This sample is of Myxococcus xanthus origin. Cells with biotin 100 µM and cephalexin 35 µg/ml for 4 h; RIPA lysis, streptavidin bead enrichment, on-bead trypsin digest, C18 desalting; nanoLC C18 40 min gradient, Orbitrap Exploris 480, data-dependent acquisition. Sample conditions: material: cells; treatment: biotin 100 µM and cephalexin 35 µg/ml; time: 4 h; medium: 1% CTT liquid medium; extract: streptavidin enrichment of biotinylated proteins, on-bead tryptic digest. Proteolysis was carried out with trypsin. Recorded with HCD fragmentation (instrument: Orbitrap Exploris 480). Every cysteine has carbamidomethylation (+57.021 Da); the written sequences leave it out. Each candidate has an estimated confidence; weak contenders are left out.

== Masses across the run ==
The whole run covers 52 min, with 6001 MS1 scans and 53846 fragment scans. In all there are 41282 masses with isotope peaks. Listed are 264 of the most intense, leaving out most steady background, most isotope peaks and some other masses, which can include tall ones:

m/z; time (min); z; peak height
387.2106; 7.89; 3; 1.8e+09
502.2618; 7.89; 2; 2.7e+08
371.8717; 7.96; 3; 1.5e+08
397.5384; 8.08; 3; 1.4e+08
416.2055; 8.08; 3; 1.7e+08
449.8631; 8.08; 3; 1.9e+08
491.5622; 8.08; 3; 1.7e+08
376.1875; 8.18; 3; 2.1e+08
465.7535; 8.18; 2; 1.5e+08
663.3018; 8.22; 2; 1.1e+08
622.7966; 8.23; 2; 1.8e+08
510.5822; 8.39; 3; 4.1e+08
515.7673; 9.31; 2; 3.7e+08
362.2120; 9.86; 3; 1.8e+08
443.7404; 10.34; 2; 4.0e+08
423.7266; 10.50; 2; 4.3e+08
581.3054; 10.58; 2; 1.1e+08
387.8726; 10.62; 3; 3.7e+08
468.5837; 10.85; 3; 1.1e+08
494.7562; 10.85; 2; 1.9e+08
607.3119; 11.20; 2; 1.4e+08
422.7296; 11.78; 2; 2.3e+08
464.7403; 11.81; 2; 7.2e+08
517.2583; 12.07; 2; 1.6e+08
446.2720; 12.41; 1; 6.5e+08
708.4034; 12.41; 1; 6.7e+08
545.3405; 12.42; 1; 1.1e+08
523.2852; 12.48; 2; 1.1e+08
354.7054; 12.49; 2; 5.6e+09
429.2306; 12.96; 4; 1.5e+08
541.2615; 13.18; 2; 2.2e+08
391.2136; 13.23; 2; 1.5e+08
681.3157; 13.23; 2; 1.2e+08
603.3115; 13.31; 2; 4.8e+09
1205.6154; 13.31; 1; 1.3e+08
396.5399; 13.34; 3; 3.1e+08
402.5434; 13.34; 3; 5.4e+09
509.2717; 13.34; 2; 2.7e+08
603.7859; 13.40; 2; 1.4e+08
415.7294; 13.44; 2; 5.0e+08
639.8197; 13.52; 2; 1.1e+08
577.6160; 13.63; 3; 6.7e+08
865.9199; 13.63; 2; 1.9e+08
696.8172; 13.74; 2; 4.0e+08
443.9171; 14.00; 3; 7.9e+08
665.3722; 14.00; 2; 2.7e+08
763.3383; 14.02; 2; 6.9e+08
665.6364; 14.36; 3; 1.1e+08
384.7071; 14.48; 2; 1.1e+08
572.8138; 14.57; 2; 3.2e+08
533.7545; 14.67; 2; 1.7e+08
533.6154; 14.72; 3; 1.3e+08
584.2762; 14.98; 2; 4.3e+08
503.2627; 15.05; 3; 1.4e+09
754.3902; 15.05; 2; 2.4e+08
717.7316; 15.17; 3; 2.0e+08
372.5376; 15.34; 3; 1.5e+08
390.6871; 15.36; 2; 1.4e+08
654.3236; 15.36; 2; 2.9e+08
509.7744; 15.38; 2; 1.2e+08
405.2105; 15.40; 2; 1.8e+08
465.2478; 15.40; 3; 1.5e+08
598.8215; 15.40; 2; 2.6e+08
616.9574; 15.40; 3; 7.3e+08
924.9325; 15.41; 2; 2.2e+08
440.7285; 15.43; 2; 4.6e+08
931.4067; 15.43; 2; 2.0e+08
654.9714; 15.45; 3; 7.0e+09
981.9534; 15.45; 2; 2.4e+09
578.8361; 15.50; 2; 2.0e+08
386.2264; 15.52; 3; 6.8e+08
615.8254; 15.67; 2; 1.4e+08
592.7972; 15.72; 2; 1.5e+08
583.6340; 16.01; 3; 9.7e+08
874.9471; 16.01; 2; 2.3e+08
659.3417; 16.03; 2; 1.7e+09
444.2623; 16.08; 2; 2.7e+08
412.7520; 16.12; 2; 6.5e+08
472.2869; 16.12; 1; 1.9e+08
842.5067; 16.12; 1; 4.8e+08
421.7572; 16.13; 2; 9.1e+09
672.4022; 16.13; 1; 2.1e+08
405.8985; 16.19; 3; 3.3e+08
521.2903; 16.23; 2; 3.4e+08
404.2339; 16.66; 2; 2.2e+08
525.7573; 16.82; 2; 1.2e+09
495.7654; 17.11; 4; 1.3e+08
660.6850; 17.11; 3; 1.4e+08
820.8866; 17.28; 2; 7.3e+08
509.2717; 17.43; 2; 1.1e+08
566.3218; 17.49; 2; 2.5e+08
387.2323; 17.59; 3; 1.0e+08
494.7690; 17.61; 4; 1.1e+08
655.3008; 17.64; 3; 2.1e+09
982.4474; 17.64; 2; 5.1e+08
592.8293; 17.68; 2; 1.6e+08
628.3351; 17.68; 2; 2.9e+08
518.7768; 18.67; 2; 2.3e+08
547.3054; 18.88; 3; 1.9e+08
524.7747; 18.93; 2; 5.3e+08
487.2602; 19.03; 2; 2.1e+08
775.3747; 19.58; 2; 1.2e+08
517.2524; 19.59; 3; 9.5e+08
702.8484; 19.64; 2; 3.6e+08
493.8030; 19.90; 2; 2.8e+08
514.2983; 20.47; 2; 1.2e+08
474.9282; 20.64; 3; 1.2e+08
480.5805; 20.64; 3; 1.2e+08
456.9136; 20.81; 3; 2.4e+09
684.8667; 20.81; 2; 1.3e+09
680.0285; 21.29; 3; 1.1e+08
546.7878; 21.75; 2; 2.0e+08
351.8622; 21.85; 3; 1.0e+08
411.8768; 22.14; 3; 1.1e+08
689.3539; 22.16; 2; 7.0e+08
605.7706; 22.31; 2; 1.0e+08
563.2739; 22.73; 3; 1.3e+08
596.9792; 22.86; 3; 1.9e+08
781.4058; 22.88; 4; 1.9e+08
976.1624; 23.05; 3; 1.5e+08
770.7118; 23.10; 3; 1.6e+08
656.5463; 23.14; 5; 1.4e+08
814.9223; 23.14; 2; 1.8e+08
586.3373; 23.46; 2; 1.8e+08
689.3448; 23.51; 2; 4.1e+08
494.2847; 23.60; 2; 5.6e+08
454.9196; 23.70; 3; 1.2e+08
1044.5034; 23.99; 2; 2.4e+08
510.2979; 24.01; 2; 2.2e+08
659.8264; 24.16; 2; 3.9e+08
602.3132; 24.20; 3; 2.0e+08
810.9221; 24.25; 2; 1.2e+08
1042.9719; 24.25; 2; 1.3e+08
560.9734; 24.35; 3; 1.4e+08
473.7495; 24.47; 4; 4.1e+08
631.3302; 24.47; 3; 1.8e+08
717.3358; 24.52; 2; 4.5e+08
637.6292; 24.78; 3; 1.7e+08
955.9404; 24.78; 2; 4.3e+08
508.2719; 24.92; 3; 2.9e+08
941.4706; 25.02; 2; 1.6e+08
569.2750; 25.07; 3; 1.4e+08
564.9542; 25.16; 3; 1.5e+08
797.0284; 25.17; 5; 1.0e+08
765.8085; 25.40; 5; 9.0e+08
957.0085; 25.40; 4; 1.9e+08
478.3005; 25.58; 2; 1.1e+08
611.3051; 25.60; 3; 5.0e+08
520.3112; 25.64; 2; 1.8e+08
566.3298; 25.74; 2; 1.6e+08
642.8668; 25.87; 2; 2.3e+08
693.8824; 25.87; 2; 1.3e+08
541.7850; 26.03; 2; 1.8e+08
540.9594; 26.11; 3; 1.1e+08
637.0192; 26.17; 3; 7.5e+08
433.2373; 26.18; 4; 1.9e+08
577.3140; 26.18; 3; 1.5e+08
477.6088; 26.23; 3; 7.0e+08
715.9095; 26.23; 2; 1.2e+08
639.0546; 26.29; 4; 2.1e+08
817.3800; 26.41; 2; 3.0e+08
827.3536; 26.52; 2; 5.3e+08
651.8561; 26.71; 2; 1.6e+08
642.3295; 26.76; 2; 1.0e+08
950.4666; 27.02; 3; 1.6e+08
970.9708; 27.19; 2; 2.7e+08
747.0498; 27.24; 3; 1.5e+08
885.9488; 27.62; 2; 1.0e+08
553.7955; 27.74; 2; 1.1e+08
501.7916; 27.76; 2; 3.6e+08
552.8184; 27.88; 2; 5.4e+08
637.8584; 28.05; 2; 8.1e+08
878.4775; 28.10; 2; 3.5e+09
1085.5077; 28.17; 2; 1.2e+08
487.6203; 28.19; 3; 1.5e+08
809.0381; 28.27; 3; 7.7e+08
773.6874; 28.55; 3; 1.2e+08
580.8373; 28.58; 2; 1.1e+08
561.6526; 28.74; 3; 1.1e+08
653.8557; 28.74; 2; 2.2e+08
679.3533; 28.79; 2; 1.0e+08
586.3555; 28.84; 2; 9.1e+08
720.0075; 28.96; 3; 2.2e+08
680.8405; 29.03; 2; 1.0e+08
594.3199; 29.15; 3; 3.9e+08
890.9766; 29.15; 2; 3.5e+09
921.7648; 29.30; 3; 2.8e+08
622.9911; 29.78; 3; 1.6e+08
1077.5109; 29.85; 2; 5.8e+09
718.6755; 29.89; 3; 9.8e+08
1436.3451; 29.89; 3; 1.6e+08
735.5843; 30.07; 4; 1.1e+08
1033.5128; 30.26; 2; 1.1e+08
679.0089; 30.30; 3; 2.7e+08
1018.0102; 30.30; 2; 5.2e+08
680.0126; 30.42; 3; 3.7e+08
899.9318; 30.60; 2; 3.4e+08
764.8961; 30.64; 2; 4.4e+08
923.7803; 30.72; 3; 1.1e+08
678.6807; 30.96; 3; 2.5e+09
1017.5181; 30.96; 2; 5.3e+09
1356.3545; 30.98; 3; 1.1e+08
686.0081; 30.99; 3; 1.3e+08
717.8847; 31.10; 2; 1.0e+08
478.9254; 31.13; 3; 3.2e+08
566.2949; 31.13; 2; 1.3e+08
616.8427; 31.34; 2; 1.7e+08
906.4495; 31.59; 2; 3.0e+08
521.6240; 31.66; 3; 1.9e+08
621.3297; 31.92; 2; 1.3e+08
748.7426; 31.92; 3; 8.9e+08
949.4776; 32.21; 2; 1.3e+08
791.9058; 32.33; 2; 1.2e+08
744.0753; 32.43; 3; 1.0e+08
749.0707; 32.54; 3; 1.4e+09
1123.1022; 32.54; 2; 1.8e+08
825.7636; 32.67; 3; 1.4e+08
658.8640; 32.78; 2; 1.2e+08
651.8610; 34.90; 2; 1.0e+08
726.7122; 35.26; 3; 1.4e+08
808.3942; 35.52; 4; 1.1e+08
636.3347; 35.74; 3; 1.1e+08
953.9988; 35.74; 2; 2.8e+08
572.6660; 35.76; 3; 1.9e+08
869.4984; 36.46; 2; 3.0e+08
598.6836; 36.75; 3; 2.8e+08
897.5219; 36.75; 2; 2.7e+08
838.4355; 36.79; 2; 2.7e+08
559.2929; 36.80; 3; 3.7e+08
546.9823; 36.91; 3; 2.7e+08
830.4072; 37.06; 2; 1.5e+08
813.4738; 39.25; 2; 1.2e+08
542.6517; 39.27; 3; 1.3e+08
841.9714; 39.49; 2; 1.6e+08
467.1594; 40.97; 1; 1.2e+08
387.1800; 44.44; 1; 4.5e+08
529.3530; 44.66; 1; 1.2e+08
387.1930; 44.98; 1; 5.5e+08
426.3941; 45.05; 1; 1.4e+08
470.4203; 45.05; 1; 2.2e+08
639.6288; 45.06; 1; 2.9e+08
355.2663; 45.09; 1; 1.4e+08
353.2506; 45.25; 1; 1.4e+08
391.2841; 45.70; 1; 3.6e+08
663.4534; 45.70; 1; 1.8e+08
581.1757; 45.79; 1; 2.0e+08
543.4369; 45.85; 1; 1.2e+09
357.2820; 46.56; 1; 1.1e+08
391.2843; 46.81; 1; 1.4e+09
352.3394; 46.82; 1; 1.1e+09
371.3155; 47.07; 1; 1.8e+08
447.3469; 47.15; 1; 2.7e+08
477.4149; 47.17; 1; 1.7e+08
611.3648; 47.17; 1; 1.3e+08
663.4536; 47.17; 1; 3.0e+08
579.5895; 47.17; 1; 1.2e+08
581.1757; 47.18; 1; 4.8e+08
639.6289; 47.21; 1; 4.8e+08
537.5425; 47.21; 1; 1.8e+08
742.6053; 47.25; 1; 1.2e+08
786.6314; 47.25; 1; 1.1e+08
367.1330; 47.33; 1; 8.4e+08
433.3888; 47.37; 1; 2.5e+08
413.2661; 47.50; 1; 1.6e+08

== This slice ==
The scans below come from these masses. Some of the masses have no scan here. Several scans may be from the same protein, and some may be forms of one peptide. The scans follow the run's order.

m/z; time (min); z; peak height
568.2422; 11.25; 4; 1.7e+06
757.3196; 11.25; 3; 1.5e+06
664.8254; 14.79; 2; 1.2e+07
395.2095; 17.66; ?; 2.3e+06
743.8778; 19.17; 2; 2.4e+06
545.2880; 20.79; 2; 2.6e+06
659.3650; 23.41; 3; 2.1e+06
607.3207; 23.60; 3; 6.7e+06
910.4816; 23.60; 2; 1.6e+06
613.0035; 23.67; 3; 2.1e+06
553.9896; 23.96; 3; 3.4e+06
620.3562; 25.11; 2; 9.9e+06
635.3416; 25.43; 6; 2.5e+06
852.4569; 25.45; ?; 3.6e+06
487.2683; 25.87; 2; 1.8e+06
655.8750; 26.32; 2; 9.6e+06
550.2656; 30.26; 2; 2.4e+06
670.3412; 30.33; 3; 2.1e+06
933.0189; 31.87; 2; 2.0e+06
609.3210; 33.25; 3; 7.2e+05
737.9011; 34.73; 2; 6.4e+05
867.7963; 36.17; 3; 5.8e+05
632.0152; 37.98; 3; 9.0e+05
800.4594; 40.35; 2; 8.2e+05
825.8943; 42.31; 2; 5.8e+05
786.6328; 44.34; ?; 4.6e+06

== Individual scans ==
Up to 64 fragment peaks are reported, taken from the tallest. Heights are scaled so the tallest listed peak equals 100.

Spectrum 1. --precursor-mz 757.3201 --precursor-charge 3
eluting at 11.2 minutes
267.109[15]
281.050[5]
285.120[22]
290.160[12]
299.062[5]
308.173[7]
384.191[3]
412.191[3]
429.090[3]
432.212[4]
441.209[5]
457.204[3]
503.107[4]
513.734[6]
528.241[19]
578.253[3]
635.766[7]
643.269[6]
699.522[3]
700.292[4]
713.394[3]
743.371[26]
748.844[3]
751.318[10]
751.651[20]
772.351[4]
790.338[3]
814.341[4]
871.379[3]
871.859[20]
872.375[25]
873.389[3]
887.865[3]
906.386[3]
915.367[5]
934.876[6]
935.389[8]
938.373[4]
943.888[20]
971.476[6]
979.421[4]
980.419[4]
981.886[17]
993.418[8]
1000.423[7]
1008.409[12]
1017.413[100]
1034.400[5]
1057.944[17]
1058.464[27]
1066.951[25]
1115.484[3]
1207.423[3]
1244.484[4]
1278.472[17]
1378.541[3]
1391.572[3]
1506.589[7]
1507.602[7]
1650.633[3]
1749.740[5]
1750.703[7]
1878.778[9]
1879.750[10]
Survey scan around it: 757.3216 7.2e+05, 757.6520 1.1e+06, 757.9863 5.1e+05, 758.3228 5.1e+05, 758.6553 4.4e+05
Annotation: 285.120 y2 | 384.191 y3 | 441.209 y4 | 528.241 y5 | 643.269 y6 | 871.379 y8 | 1000.423 y9 | 1244.484 y11 | 887.865 y16^2 | 938.373 y17^2 | 981.886 y18^2 | 1017.413 y19^2 | 1066.951 y20^2 | 308.173 b3 | 513.734 b10^2 | 578.253 b11^2 | 635.766 b12^2 | 700.292 b13^2 | 814.341 b15^2 | 871.859 b16^2 | 915.367 b17^2 | 943.888 b18^2 | 993.418 b19^2 | 1057.944 b20^2 | 267.109 y2-H2O | 1008.409 y19-H2O^2 | 290.160 b3-H2O | 906.386 b17-H2O^2 | 934.876 b18-H2O^2 | 935.389 b18-NH3^2 | 751.318 precursor-H2O^3 | 751.651 precursor-NH3^3
ID: HVASTGSRDDEDEDLDSGVEH 99%
From: Heavy metal efflux pump, CzcA family (MXAN_7437, Q1CVN1)

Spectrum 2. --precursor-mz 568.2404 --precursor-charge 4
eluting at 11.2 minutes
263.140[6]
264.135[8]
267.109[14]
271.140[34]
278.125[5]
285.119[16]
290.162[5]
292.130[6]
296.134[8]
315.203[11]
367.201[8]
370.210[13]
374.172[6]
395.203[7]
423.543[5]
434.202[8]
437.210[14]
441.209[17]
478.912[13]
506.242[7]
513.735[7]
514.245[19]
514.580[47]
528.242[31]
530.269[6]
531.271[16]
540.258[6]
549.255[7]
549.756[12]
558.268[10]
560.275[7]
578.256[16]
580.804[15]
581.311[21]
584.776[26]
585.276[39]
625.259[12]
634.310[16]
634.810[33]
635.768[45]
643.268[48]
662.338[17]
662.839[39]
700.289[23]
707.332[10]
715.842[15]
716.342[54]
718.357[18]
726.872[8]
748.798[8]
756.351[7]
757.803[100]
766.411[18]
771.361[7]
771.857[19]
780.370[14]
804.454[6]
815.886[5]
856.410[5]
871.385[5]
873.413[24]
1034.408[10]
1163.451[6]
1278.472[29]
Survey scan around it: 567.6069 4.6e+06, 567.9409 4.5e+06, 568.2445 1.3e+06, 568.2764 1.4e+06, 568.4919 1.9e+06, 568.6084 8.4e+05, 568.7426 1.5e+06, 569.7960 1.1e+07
The same neutral mass as scan 1, at another charge and at about the same time. The peaks in common include scan 1's b11^2, b12^2, b13^2, y2, y4, y5, y6 and y8.
Annotation: 285.119 y2 | 441.209 y4 | 528.242 y5 | 643.268 y6 | 756.351 y7 | 871.385 y8 | 395.203 b4 | 513.735 b10^2 | 578.256 b11^2 | 635.768 b12^2 | 700.289 b13^2 | 757.803 b14^2 | 267.109 y2-H2O | 625.259 y6-H2O | 290.162 b3-H2O | 748.798 b14-H2O^2
ID: HVASTGSRDDEDEDLDSGVEH 99%
From: Heavy metal efflux pump, CzcA family (MXAN_7437, Q1CVN1)

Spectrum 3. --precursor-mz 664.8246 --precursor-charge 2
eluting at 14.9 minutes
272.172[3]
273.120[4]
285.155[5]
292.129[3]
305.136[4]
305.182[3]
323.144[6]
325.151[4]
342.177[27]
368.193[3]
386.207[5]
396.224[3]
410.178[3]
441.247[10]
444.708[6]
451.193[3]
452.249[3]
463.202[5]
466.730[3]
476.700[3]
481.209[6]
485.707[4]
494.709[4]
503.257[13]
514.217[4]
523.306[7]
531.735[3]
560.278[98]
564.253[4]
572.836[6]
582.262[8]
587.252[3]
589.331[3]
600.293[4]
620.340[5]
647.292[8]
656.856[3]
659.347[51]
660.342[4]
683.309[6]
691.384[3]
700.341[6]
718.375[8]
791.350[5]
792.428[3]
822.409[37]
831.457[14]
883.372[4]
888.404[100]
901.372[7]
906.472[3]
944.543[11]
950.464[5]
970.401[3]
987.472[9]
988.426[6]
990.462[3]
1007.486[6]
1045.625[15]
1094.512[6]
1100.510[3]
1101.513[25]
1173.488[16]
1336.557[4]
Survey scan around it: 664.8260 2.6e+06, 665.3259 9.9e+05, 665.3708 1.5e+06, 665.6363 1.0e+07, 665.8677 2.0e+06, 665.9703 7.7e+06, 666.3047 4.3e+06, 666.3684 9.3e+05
Annotation: 791.350 y7 | 888.404 y8 | 444.708 y8^2 | 987.472 y9 | 1101.513 y10 | 342.177 b3 | 441.247 b4 | 325.151 b3-NH3
ID: NLNVPTAARDEE 90%
From: Adventurous gliding motility protein R (aglR, Q84FB8)
Probable co-eluting peptide: ANVTLLEKENAK [z=2] - 285.155 b3 | 589.331 y5 | 718.375 y6 | 831.457 y7 | 944.543 y8

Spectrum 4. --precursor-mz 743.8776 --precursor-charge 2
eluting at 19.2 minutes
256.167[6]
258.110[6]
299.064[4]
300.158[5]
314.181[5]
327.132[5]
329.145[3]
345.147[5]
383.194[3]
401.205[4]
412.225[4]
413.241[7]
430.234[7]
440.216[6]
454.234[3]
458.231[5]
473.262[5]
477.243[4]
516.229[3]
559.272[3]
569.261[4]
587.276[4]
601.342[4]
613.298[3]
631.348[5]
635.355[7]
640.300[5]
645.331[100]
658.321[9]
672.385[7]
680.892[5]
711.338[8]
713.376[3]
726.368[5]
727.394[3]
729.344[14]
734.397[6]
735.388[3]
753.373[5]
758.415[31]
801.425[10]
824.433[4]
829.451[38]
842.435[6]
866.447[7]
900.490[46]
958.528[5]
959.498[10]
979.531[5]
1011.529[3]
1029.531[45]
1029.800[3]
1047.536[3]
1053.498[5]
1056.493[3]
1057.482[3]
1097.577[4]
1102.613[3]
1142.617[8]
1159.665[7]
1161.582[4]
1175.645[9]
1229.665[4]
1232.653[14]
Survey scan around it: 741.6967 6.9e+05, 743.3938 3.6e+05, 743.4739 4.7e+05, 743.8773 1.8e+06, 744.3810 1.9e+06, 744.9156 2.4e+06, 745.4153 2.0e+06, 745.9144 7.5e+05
Annotation: 477.243 y5 | 645.331 y7 | 758.415 y8 | 829.451 y9 | 900.490 y10 | 1029.531 y11 | 1142.617 y12 | 1229.665 y13 | 258.110 b3 | 345.147 b4 | 458.231 b5 | 587.276 b6 | 729.344 b8 | 842.435 b9 | 1011.529 y11-H2O | 327.132 b4-H2O | 440.216 b5-H2O | 569.261 b6-H2O | 640.300 b7-H2O | 711.338 b8-H2O | 430.234 a5 | 559.272 a6 | 256.167 int. AAL | 401.205 int. SLEA
ID: AGESLEAALPAGASSR 99%
From: Heavy metal efflux pump, CzcA family (MXAN_7437, Q1CVN1)

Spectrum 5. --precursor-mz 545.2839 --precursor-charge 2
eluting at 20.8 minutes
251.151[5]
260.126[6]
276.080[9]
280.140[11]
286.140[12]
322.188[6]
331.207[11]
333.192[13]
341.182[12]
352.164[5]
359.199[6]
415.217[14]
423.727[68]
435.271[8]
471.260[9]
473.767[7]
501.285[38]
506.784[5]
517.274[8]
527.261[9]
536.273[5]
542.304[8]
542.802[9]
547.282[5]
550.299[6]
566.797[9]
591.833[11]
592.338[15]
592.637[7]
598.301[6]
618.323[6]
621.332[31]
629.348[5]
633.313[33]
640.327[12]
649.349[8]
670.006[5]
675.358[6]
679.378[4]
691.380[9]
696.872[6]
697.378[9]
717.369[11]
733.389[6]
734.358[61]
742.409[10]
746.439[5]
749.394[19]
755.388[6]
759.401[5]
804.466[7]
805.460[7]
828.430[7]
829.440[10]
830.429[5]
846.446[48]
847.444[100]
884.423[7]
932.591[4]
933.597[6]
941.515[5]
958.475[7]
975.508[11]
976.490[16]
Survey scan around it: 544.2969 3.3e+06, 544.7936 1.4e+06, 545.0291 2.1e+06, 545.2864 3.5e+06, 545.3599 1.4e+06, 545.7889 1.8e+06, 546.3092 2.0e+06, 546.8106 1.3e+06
Annotation: 633.313 y5 | 734.358 y6 | 847.444 y7 | 976.490 y8 | 829.440 y7-H2O | 830.429 y7-NH3 | 415.217 y7-H2O^2 | 958.475 y8-H2O | 536.273 precursor-H2O^2
ID: LELTSGWQR 90%
From: Tryptophan 2,3-dioxygenase (Q4VPT1)
Probable co-eluting peptide: GIDVHTGSAVEKVEHTADGVR [z=4] - 286.140 b3 | 331.207 y3 | 517.274 y5 | 618.323 y6 | 884.423 y8

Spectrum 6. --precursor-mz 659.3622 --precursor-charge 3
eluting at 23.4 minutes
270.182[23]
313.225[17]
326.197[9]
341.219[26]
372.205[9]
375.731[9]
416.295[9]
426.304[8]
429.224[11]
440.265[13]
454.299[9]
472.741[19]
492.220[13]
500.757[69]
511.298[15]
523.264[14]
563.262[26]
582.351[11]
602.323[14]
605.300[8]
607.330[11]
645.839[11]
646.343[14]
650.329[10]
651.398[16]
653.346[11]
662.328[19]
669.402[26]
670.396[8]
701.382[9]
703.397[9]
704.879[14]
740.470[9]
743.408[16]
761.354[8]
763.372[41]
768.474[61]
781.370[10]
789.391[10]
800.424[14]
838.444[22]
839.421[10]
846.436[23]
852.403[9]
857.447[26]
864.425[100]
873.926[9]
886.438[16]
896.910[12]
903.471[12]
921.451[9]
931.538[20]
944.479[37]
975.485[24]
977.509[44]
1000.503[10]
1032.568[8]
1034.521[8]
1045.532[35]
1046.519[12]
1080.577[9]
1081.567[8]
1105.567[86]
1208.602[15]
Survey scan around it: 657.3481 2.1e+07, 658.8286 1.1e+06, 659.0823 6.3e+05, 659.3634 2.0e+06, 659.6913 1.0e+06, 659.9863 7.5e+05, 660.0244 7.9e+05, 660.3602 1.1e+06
Annotation: 416.295 y3 | 646.343 y5 | 743.408 y6 | 372.205 y6^2 | 800.424 y7 | 857.447 y8 | 429.224 y8^2 | 944.479 y9 | 472.741 y9^2 | 1045.532 y10 | 523.264 y10^2 | 1208.602 y11 | 669.402 b7 | 768.474 b8 | 931.538 b9 | 1032.568 b10 | 839.421 y8-H2O | 651.398 b7-H2O | 326.197 b7-H2O^2 | 375.731 b8-H2O^2 | 653.346 precursor-H2O^3
ID: RGLALASVYTSGGPDDLKR 90%
From: Tryptophan 2,3-dioxygenase (Q4VPT1)
Probable co-eluting peptide: KSETFSTAADGQTQVEIHVLQGER [z=4] - 602.323 y5 | 781.370 b7 | 852.403 b8 | 1080.577 y9

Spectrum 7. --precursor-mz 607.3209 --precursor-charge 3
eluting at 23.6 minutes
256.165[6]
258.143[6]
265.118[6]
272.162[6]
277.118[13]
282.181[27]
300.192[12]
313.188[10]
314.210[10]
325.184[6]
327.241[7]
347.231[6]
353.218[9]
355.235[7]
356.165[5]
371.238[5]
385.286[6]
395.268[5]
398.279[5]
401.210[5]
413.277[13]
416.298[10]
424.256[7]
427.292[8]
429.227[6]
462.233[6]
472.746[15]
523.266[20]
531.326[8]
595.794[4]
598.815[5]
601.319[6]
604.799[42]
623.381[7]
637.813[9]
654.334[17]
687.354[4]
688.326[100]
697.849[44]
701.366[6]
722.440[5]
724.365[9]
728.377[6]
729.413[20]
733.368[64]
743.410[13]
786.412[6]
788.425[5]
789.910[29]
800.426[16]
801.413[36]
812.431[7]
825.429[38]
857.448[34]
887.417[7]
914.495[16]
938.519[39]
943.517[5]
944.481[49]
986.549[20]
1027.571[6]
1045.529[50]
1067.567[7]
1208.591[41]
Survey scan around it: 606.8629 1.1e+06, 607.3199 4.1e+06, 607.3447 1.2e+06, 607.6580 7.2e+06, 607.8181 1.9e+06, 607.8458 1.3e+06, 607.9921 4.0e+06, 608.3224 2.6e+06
Compared with scan 6, the neutral mass is about 156.12 Da lighter. Recurring here: scan 6's y7, y8, y8^2, y9, y9^2, y10, y10^2 and y11.
Annotation: 416.298 y3 | 531.326 y4 | 743.410 y6 | 800.426 y7 | 857.448 y8 | 429.227 y8^2 | 944.481 y9 | 472.746 y9^2 | 1045.529 y10 | 523.266 y10^2 | 1208.591 y11 | 604.799 y11^2 | 654.334 y12^2 | 697.849 y13^2 | 733.368 y14^2 | 789.910 y15^2 | 825.429 y16^2 | 355.235 b4 | 595.794 y11-H2O^2 | 724.365 y14-H2O^2 | 327.241 a4 | 601.319 precursor-H2O^3 | 256.165 int. ALA | 258.143 int. ASV | 265.118 int. YT | 272.162 int. LAS
ID: GLALASVYTSGGPDDLKR 99%
From: Tryptophan 2,3-dioxygenase (Q4VPT1)
Probable co-eluting peptide: FESEVYILSK [z=2] - 277.118 b2 | 347.231 y3 | 623.381 y5 | 938.519 y8 | 1067.567 y9

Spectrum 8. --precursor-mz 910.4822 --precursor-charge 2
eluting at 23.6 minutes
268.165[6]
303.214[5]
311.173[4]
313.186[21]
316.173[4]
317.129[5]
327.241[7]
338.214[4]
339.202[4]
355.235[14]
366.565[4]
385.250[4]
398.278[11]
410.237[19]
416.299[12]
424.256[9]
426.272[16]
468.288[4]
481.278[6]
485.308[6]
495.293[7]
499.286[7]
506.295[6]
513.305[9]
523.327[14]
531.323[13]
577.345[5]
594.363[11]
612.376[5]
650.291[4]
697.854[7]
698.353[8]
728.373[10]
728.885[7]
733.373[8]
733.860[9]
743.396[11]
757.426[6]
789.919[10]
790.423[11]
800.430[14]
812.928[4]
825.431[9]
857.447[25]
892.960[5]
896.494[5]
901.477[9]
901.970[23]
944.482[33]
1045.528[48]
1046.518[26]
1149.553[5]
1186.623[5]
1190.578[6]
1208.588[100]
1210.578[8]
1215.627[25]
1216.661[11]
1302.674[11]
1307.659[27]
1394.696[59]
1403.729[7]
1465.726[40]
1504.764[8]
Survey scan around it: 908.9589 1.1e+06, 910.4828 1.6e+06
The same neutral mass as scan 7, at another charge and at about the same time. Recurring here: scan 7's y8, y9, y10, y11, y13^2, y14^2, y15^2 and y16^2.
Annotation: 303.214 y2 | 416.299 y3 | 531.323 y4 | 743.396 y6 | 800.430 y7 | 857.447 y8 | 944.482 y9 | 1045.528 y10 | 1208.588 y11 | 1307.659 y12 | 1394.696 y13 | 697.854 y13^2 | 1465.726 y14 | 733.373 y14^2 | 789.919 y15^2 | 825.431 y16^2 | 355.235 b4 | 426.272 b5 | 513.305 b6 | 612.376 b7 | 1190.578 y11-H2O | 495.293 b6-H2O | 594.363 b7-H2O | 757.426 b8-H2O | 327.241 a4 | 398.278 a5 | 485.308 a6 | 901.477 precursor-H2O^2 | 901.970 precursor-NH3^2 | 698.353 y13^2 iso1 | 790.423 y15^2 iso1
ID: GLALASVYTSGGPDDLKR 99%
From: Tryptophan 2,3-dioxygenase (Q4VPT1)

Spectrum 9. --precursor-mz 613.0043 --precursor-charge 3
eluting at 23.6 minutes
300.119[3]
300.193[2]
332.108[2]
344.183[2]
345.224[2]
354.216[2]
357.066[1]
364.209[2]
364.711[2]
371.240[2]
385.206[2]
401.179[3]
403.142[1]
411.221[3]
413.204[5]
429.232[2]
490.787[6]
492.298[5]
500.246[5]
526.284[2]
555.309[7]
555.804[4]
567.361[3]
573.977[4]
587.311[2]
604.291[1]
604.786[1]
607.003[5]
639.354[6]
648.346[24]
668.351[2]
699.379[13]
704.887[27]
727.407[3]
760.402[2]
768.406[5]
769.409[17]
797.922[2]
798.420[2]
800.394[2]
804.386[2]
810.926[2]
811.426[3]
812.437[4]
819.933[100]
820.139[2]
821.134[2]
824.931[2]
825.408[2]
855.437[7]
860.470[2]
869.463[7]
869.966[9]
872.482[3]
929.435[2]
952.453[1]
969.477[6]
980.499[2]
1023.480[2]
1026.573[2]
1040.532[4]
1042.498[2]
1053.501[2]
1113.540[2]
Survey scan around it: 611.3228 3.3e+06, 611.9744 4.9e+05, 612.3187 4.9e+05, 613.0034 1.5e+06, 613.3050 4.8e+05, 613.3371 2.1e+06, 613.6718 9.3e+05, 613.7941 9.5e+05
Annotation: 371.240 y3 | 567.361 y5 | 490.787 y8^2 | 555.309 y9^2 | 648.346 y10^2 | 704.887 y11^2 | 769.409 y12^2 | 819.933 y13^2 | 869.463 y14^2 | 300.193 b3 | 429.232 b4 | 354.216 y3-NH3 | 760.402 y12-H2O^2 | 810.926 y13-H2O^2 | 811.426 y13-NH3^2 | 860.470 y14-H2O^2 | 411.221 b4-H2O | 607.003 precursor-H2O^3 | 344.183 int. TEL | 869.966 y14^2 iso1
ID: VVTELWEQERPVPVR 99%
From: Heavy metal efflux pump, CzcA family (MXAN_7437, Q1CVN1)
Probable co-eluting peptide: ADANSEFFGIR [z=2] - 345.224 y3 | 768.406 y6 | 855.437 y7 | 969.477 y8

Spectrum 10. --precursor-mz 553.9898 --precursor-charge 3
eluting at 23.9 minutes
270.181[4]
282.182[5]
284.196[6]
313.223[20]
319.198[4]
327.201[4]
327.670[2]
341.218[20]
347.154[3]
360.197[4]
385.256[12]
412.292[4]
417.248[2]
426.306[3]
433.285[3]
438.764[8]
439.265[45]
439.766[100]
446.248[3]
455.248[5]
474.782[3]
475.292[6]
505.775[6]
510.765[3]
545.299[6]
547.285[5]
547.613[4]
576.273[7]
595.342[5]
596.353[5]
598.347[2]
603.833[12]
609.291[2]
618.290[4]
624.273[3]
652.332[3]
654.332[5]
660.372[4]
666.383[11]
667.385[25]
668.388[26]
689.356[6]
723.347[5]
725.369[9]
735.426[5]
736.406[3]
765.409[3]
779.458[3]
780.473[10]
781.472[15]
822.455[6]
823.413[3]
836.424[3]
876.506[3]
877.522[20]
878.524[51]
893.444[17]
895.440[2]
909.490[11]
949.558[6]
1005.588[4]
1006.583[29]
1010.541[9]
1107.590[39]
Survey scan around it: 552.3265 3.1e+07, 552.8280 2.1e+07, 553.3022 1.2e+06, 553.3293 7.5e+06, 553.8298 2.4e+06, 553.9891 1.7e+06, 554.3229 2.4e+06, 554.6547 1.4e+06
Annotation: 385.256 y3 | 735.426 y7 | 822.455 y8 | 909.490 y9 | 455.248 y9^2 | 1010.541 y10 | 505.775 y10^2 | 1107.590 y11 | 603.833 y12^2 | 660.372 y13^2 | 341.218 b4 | 446.248 y9-H2O^2 | 545.299 y11-H2O^2 | 313.223 a4 | 284.196 int. GIL
ID: IGGILVPTSSGGHVPLR 99%
From: Heavy metal efflux pump, CzcA family (MXAN_7437, Q1CVN1)

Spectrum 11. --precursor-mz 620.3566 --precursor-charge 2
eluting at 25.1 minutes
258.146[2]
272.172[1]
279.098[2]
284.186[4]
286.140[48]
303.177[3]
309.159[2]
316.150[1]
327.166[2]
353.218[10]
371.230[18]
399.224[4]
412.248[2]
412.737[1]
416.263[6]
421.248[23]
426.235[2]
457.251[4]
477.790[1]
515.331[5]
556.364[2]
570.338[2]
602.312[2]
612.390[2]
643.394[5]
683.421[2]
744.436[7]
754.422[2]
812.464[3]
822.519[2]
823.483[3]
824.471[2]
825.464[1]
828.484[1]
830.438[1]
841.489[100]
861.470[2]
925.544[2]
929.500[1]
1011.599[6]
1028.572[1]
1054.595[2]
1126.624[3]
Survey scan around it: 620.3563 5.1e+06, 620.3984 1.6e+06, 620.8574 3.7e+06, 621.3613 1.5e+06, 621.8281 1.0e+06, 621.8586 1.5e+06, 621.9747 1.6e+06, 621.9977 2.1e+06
Annotation: 303.177 y3 | 416.263 y4 | 515.331 y5 | 643.394 y6 | 744.436 y7 | 841.489 y8 | 421.248 y8^2 | 477.790 y9^2 | 1011.599 y10 | 1126.624 y11 | 286.140 b3 | 399.224 b4 | 823.483 y8-H2O | 412.248 y8-H2O^2 | 412.737 y8-NH3^2 | 258.146 a3 | 371.230 a4 | 309.159 int. PTQ-H2O | 327.166 int. PTQ | 426.235 int. PTQV
ID: LDGLPTQVLAGR 99%
From: Tryptophan 2,3-dioxygenase (Q4VPT1)

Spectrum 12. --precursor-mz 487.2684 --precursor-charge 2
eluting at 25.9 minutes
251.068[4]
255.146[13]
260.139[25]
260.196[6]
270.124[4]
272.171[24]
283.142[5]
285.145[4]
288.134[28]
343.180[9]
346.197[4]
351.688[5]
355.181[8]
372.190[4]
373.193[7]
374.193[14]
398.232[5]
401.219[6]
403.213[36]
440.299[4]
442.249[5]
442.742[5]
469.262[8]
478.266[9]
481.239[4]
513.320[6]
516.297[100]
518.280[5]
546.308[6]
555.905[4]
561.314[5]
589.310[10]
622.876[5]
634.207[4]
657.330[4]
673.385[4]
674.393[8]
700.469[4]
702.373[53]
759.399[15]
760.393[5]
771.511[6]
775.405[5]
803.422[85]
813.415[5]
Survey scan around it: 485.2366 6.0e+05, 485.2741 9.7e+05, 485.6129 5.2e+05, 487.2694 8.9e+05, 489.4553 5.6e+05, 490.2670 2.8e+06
Annotation: 272.171 y2 | 403.213 y3 | 516.297 y4 | 351.688 y5^2 | 803.422 y6 | 702.373 b6 | 255.146 y2-NH3 | 343.180 y5-NH3^2 | 442.742 y7-H2O^2 | 478.266 precursor-H2O^2 | 260.139 int. TW-CO | 270.124 int. TW-H2O | 288.134 int. TW | 401.219 int. TWL
ID: AVTWLMPR 99%
From: Heavy metal efflux pump, CzcA family (MXAN_7437, Q1CVN1)

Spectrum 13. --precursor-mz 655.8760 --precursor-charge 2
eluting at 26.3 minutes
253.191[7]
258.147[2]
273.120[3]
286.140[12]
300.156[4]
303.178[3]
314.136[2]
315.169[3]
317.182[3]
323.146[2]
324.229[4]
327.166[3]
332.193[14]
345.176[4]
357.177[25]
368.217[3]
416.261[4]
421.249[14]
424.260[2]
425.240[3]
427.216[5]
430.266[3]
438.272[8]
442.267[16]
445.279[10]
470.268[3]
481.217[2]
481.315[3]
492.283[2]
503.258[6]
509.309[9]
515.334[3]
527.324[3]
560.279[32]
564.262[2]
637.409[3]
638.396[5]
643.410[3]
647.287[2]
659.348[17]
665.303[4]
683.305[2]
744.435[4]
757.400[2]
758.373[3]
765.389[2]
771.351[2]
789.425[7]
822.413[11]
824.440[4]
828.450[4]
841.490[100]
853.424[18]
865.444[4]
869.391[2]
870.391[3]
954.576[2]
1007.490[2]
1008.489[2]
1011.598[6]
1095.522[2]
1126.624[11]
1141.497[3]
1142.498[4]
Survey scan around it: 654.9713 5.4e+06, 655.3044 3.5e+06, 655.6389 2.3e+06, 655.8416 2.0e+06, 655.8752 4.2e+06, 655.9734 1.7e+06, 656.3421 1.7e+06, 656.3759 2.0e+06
Relative to scan 11, the neutral mass is about 71.04 Da heavier. Shared peaks include that scan's y3, y4, y5, y7, y8, y8^2, y10 and y11. Moved by the same mass: scan 11's b3 to 357.177 (b4 here).
Annotation: 303.178 y3 | 416.261 y4 | 515.334 y5 | 744.435 y7 | 841.490 y8 | 421.249 y8^2 | 954.576 y9 | 1011.598 y10 | 1126.624 y11 | 300.156 b3 | 357.177 b4 | 286.140 int. LDG | 327.166 int. PTQ | 442.267 int. TQVL
ID: ALDGLPTQVLAGR 99%
From: Tryptophan 2,3-dioxygenase (Q4VPT1)
Probable co-eluting peptide: NAHSATTWSGQYVGGAEAR [z=3] - 323.146 b3 | 481.217 b5 | 503.258 y5 | 560.279 y6 | 659.348 y7 | 822.413 y8 | 869.391 b8 | 1007.490 y10 | 1141.497 b11

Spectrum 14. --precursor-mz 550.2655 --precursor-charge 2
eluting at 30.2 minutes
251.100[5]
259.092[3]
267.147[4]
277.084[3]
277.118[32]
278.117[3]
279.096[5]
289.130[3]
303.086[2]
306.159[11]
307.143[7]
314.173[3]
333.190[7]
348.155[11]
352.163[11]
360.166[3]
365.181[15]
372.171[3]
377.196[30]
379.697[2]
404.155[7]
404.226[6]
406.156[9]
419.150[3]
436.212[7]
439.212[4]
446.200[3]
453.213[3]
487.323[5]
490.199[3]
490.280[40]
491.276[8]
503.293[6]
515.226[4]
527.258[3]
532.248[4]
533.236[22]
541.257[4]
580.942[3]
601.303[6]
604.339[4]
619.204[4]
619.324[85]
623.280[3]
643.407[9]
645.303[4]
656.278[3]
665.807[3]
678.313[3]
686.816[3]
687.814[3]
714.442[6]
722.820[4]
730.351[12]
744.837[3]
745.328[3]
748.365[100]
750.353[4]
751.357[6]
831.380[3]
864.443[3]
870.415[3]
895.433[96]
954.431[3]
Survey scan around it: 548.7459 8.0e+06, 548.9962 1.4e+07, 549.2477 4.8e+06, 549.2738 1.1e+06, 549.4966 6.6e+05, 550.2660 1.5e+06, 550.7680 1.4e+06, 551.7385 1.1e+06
Annotation: 306.159 y2 | 377.196 y3 | 490.280 y4 | 619.324 y5 | 748.365 y6 | 895.433 y7 | 352.163 b3 | 289.130 y2-NH3 | 360.166 y3-NH3 | 730.351 y6-H2O | 439.212 y7-H2O^2 | 541.257 precursor-H2O^2 | 259.092 int. EE | 277.118 int. FE | 314.173 int. EIA
ID: GFFEEIAMR 99%
From: Adventurous gliding motility protein R (aglR, Q84FB8)

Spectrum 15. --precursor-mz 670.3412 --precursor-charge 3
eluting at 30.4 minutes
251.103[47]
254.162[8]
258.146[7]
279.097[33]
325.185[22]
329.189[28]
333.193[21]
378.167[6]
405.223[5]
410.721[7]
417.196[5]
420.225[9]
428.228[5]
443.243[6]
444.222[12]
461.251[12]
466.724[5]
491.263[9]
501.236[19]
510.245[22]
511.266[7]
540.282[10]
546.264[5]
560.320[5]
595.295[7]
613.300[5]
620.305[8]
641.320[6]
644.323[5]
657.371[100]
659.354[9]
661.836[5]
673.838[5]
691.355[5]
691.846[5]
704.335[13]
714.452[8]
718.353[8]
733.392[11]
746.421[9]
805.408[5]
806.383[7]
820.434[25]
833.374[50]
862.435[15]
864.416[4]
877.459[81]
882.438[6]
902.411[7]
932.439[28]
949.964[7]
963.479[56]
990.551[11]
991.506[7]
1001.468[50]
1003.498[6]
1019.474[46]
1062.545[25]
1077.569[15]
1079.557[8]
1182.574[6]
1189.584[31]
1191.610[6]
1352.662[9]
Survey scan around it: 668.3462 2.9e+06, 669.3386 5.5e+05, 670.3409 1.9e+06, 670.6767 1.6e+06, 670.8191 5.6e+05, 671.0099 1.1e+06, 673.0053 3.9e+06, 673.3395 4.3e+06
Annotation: 333.193 y2 | 461.251 y3 | 560.320 y4 | 657.371 y5 | 329.189 y5^2 | 820.434 y6 | 410.721 y6^2 | 877.459 y7 | 990.551 y8 | 1077.569 y9 | 428.228 b4 | 704.335 b6 | 833.374 b7 | 417.196 b7^2 | 932.439 b8 | 466.724 b8^2 | 1019.474 b9 | 510.245 b9^2 | 1189.584 b11 | 595.295 b11^2 | 1352.662 b12 | 443.243 y3-H2O | 444.222 y3-NH3 | 1001.468 b9-H2O | 501.236 b9-H2O^2 | 258.146 int. SLG | 325.185 int. PVQ | 511.266 int. PVQW
ID: DGVRFEEVSLGYPVQWK 99%
From: Putative phosphoesterase (Q8VQC7)

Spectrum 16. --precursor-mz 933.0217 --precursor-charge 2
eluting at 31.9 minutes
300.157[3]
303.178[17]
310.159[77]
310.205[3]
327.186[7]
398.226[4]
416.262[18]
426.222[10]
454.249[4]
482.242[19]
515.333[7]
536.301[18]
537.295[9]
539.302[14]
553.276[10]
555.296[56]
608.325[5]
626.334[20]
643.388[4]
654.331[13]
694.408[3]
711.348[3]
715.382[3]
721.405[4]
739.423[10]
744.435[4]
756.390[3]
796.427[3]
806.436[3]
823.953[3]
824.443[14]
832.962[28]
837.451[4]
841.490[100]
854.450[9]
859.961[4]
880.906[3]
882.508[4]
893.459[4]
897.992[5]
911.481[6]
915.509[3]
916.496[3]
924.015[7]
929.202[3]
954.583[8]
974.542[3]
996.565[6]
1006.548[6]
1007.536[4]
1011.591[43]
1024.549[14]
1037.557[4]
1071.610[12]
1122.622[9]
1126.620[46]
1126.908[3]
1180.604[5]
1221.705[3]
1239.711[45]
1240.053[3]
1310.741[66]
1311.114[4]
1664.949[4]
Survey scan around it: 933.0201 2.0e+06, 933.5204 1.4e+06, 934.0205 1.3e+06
Relative to scan 13, the neutral mass is about 554.29 Da heavier. Recurring here: scan 13's y3, y4, y5, y7, y8, y9, y10 and y11. Shifted by that mass: scan 13's b3 to 854.450 (b6 here), b4 to 911.481 (b7 here).
Annotation: 303.178 y3 | 416.262 y4 | 515.333 y5 | 643.388 y6 | 744.435 y7 | 841.490 y8 | 954.583 y9 | 1011.591 y10 | 1126.620 y11 | 1239.711 y12 | 1310.741 y13 | 832.962 y14^2 | 882.508 y15^2 | 555.296 b3 | 626.334 b4 | 739.423 b5 | 854.450 b6 | 911.481 b7 | 1024.549 b8 | 1221.705 y12-H2O | 823.953 y14-H2O^2 | 824.443 y14-NH3^2 | 537.295 b3-H2O | 608.325 b4-H2O | 721.405 b5-H2O | 893.459 b7-H2O | 1006.548 b8-H2O | 1007.536 b8-NH3 | 837.451 b15-NH3^2 | 924.015 precursor-H2O^2 | 300.157 int. ALD | 454.249 int. VK[Biotin] | 539.302 int. K[Biotin]AL | 654.331 int. K[Biotin]ALD
ID: TVK[Biotin]ALDGLPTQVLAGR 90%
From: Tryptophan 2,3-dioxygenase (Q4VPT1)

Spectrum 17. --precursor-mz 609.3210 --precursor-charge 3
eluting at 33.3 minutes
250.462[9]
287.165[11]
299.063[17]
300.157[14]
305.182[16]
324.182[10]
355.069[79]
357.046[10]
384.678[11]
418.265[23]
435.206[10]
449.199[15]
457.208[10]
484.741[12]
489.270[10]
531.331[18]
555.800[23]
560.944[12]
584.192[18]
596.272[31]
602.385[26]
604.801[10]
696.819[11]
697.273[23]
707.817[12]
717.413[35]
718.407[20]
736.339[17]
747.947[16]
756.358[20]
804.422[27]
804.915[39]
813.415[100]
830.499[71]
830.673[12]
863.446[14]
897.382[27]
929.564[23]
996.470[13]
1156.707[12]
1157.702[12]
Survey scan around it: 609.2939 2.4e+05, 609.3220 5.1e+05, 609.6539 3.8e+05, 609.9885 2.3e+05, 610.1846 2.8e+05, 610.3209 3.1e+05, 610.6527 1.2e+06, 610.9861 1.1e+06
Annotation: 305.182 y3 | 418.265 y4 | 602.385 y6 | 717.413 y7 | 830.499 y8 | 929.564 y9 | 1156.707 y11 | 489.270 y14^3 | 813.415 y15^2 | 897.382 b8 | 449.199 b8^2 | 996.470 b9 | 804.422 y15-H2O^2 | 804.915 y15-NH3^2 | 300.157 int. LDA | 1157.702 y11 iso1
ID: TVCDGHNLVLDALLASK 99%
From: VWFA domain-containing protein (BHS09_36070, A0AAE6G6Y0)

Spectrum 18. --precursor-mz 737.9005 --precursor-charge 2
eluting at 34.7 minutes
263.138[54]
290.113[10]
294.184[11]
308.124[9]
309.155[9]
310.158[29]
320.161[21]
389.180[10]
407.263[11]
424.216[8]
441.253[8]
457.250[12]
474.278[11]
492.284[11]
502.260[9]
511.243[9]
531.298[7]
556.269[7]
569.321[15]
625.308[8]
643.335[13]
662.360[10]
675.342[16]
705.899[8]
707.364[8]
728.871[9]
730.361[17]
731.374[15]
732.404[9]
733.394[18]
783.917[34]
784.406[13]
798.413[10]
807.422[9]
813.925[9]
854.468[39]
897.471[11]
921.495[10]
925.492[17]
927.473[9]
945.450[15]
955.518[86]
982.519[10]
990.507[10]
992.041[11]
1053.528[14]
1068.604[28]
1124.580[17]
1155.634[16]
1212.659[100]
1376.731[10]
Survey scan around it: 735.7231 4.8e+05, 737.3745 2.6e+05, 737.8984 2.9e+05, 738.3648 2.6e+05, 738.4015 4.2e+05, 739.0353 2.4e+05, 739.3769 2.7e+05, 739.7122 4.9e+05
Annotation: 294.184 y2 | 407.263 y3 | 854.468 y7 | 955.518 y8 | 1068.604 y9 | 1155.634 y10 | 1212.659 y11 | 263.138 b2 | 320.161 b3 | 569.321 y10-H2O^2 | 389.180 b4-H2O | 502.260 b5-H2O | 290.113 int. YGS-H2O | 308.124 int. YGS
ID: VYGSLTSFNVLFK 99%
From: Uncharacterized protein (HNV28_18845, A0A4Y6C6Y9)

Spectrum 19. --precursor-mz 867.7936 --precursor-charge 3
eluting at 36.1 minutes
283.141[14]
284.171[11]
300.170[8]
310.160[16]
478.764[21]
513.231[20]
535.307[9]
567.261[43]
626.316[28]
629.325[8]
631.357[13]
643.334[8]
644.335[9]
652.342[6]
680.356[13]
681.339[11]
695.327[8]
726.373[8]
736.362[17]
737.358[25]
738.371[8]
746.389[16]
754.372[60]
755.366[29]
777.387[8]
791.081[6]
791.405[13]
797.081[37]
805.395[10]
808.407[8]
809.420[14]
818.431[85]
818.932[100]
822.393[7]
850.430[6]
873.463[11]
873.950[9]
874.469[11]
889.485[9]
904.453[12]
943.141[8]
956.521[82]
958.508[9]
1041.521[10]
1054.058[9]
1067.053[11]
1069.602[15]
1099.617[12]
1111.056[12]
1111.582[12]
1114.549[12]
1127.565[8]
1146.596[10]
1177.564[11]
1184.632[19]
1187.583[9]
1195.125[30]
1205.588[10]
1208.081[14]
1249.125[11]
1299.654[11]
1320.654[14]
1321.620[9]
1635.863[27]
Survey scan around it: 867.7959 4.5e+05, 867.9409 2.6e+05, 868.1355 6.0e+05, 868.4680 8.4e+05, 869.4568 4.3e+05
Annotation: 284.171 y2 | 631.357 y5 | 746.389 y6 | 956.521 y8 | 478.764 y8^2 | 1069.602 y9 | 535.307 y9^2 | 1184.632 y10 | 1635.863 y12 | 818.431 y12^2 | 1054.058 y16^2 | 1111.056 y17^2 | 1146.596 y18^2 | 1195.125 y19^2 | 797.081 y19^3 | 809.420 y12-H2O^2 | 873.463 y13-H2O^2 | 873.950 y13-NH3^2 | 283.141 int. PAN | 513.231 int. PANTE | 567.261 int. PK[Biotin]D | 626.316 int. PANTEL | 818.932 y12^2 iso1
ID: LVPANTELQPK[Biotin]DLPIDSLFHK 90%
From: Uncharacterized protein (HNV28_18845, A0A4Y6C6Y9)

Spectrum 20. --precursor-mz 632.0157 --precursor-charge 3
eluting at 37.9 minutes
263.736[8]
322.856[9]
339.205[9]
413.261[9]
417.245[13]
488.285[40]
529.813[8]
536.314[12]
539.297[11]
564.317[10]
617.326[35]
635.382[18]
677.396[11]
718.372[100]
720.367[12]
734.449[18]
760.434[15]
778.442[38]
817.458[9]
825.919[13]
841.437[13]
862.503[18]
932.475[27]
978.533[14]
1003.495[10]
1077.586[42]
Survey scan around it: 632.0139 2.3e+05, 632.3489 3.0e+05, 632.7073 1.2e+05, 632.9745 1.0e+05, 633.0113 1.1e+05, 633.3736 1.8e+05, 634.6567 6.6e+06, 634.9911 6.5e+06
Annotation: 417.245 y3 | 488.285 y4 | 617.326 y5 | 718.372 y6 | 932.475 y8 | 1003.495 y9 | 564.317 b5 | 677.396 b6 | 339.205 b6^2 | 778.442 b7 | 1077.586 b10 | 539.297 b10^2 | 825.919 y15-NH3^2 | 760.434 b7-H2O
ID: LLAHELTLADVTEALER 99%
From: Heavy metal efflux pump, CzcA family (MXAN_7437, Q1CVN1)

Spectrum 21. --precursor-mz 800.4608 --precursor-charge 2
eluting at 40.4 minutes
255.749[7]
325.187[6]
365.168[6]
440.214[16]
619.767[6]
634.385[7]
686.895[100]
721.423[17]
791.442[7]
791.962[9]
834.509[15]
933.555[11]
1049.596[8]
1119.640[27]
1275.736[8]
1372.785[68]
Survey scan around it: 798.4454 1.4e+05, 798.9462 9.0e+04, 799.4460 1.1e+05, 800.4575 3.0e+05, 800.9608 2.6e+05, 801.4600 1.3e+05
Annotation: 634.385 y6 | 721.423 y7 | 834.509 y8 | 1119.640 y11 | 1275.736 y13 | 1372.785 y14 | 686.895 y14^2 | 325.187 b3 | 440.214 int. PGVAD
ID: QVPGVADVLSLGGFLK 90%
From: Heavy metal efflux pump, CzcA family (MXAN_7437, Q1CVN1)

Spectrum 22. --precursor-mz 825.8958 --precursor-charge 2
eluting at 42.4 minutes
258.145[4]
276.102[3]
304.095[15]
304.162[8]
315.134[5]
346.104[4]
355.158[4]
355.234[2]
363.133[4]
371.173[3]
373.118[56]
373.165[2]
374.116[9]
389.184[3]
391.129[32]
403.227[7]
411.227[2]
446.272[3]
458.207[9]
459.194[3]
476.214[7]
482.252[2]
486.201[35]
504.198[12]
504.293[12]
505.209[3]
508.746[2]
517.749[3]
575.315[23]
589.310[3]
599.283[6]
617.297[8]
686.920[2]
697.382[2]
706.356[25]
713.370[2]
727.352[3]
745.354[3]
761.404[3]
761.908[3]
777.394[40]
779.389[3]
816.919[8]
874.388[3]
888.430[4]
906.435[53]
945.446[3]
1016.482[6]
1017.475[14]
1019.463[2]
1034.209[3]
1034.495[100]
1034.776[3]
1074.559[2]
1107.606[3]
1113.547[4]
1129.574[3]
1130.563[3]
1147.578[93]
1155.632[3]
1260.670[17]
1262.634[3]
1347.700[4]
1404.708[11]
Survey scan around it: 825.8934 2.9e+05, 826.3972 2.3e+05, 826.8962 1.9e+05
Annotation: 304.162 y2 | 403.227 y3 | 575.315 y5 | 706.356 y6 | 777.394 y7 | 906.435 y8 | 1034.495 y9 | 517.749 y9^2 | 1147.578 y10 | 1260.670 y11 | 1347.700 y12 | 1404.708 y13 | 304.095 b3 | 391.129 b4 | 617.297 b6 | 745.354 b7 | 874.388 b8 | 945.446 b9 | 888.430 y8-H2O | 1016.482 y9-H2O | 1017.475 y9-NH3 | 508.746 y9-H2O^2 | 1129.574 y10-H2O | 1130.563 y10-NH3 | 373.118 b4-H2O | 486.201 b5-H2O | 599.283 b6-H2O | 727.352 b7-H2O | 276.102 a3 | 363.133 a4 | 258.145 int. GSI | 355.234 int. IIQ | 389.184 int. MGSI
ID: DMGSIIQEAMATVER 99%
From: Heavy metal efflux pump, CzcA family (MXAN_7437, Q1CVN1)

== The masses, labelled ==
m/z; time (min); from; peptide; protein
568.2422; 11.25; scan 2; HVASTGSRDDEDEDLDSGVEH; Heavy metal efflux pump, CzcA family (Q1CVN1)
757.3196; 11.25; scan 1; HVASTGSRDDEDEDLDSGVEH; Heavy metal efflux pump, CzcA family (Q1CVN1)
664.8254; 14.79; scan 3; NLNVPTAARDEE; aglR
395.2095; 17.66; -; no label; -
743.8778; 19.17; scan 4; AGESLEAALPAGASSR; Heavy metal efflux pump, CzcA family (Q1CVN1)
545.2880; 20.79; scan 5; LELTSGWQR; Tryptophan 2,3-dioxygenase (Q4VPT1)
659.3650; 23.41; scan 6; RGLALASVYTSGGPDDLKR; Tryptophan 2,3-dioxygenase (Q4VPT1)
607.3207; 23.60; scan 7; GLALASVYTSGGPDDLKR; Tryptophan 2,3-dioxygenase (Q4VPT1)
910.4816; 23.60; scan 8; GLALASVYTSGGPDDLKR; Tryptophan 2,3-dioxygenase (Q4VPT1)
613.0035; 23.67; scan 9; VVTELWEQERPVPVR; Heavy metal efflux pump, CzcA family (Q1CVN1)
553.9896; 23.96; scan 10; IGGILVPTSSGGHVPLR; Heavy metal efflux pump, CzcA family (Q1CVN1)
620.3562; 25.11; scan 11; LDGLPTQVLAGR; Tryptophan 2,3-dioxygenase (Q4VPT1)
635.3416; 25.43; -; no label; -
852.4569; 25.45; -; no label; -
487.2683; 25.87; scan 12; AVTWLMPR; Heavy metal efflux pump, CzcA family (Q1CVN1)
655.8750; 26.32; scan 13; ALDGLPTQVLAGR; Tryptophan 2,3-dioxygenase (Q4VPT1)
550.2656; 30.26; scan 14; GFFEEIAMR; aglR
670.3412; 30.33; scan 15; DGVRFEEVSLGYPVQWK; Putative phosphoesterase (Q8VQC7)
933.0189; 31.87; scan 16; TVK[Biotin]ALDGLPTQVLAGR; Tryptophan 2,3-dioxygenase (Q4VPT1)
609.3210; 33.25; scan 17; TVCDGHNLVLDALLASK; VWFA domain-containing protein (A0AAE6G6Y0)
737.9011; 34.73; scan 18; VYGSLTSFNVLFK; Uncharacterized protein (A0A4Y6C6Y9)
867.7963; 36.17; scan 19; LVPANTELQPK[Biotin]DLPIDSLFHK; Uncharacterized protein (A0A4Y6C6Y9)
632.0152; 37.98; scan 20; LLAHELTLADVTEALER; Heavy metal efflux pump, CzcA family (Q1CVN1)
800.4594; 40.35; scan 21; QVPGVADVLSLGGFLK; Heavy metal efflux pump, CzcA family (Q1CVN1)
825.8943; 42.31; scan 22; DMGSIIQEAMATVER; Heavy metal efflux pump, CzcA family (Q1CVN1)
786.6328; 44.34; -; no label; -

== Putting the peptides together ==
- Scans 1, 2, 4, 9, 10, 12, 20, 21 and 22: 8 peptides of Heavy metal efflux pump, CzcA family (MXAN_7437, Q1CVN1). These scans cover residues 166-181, 192-208, 516-523, 744-758, 772-788, 821-835, 943-958 and 1020-1040 of its 1057 residues.
- Scans 3 and 14: 2 peptides of Adventurous gliding motility protein R (aglR, Q84FB8). These scans cover residues 21-29 and 234-245 of its 245 residues.
- Scans 5, 6, 7, 8, 11, 13 and 16: 6 peptides of Tryptophan 2,3-dioxygenase (Q4VPT1). These scans cover residues 165-183, 215-230 and 244-252 of its 282 residues.
- Scans 18 and 19: 2 peptides of Uncharacterized protein (HNV28_18845, A0A4Y6C6Y9). These scans cover residues 137-157 and 193-205 of its 218 residues.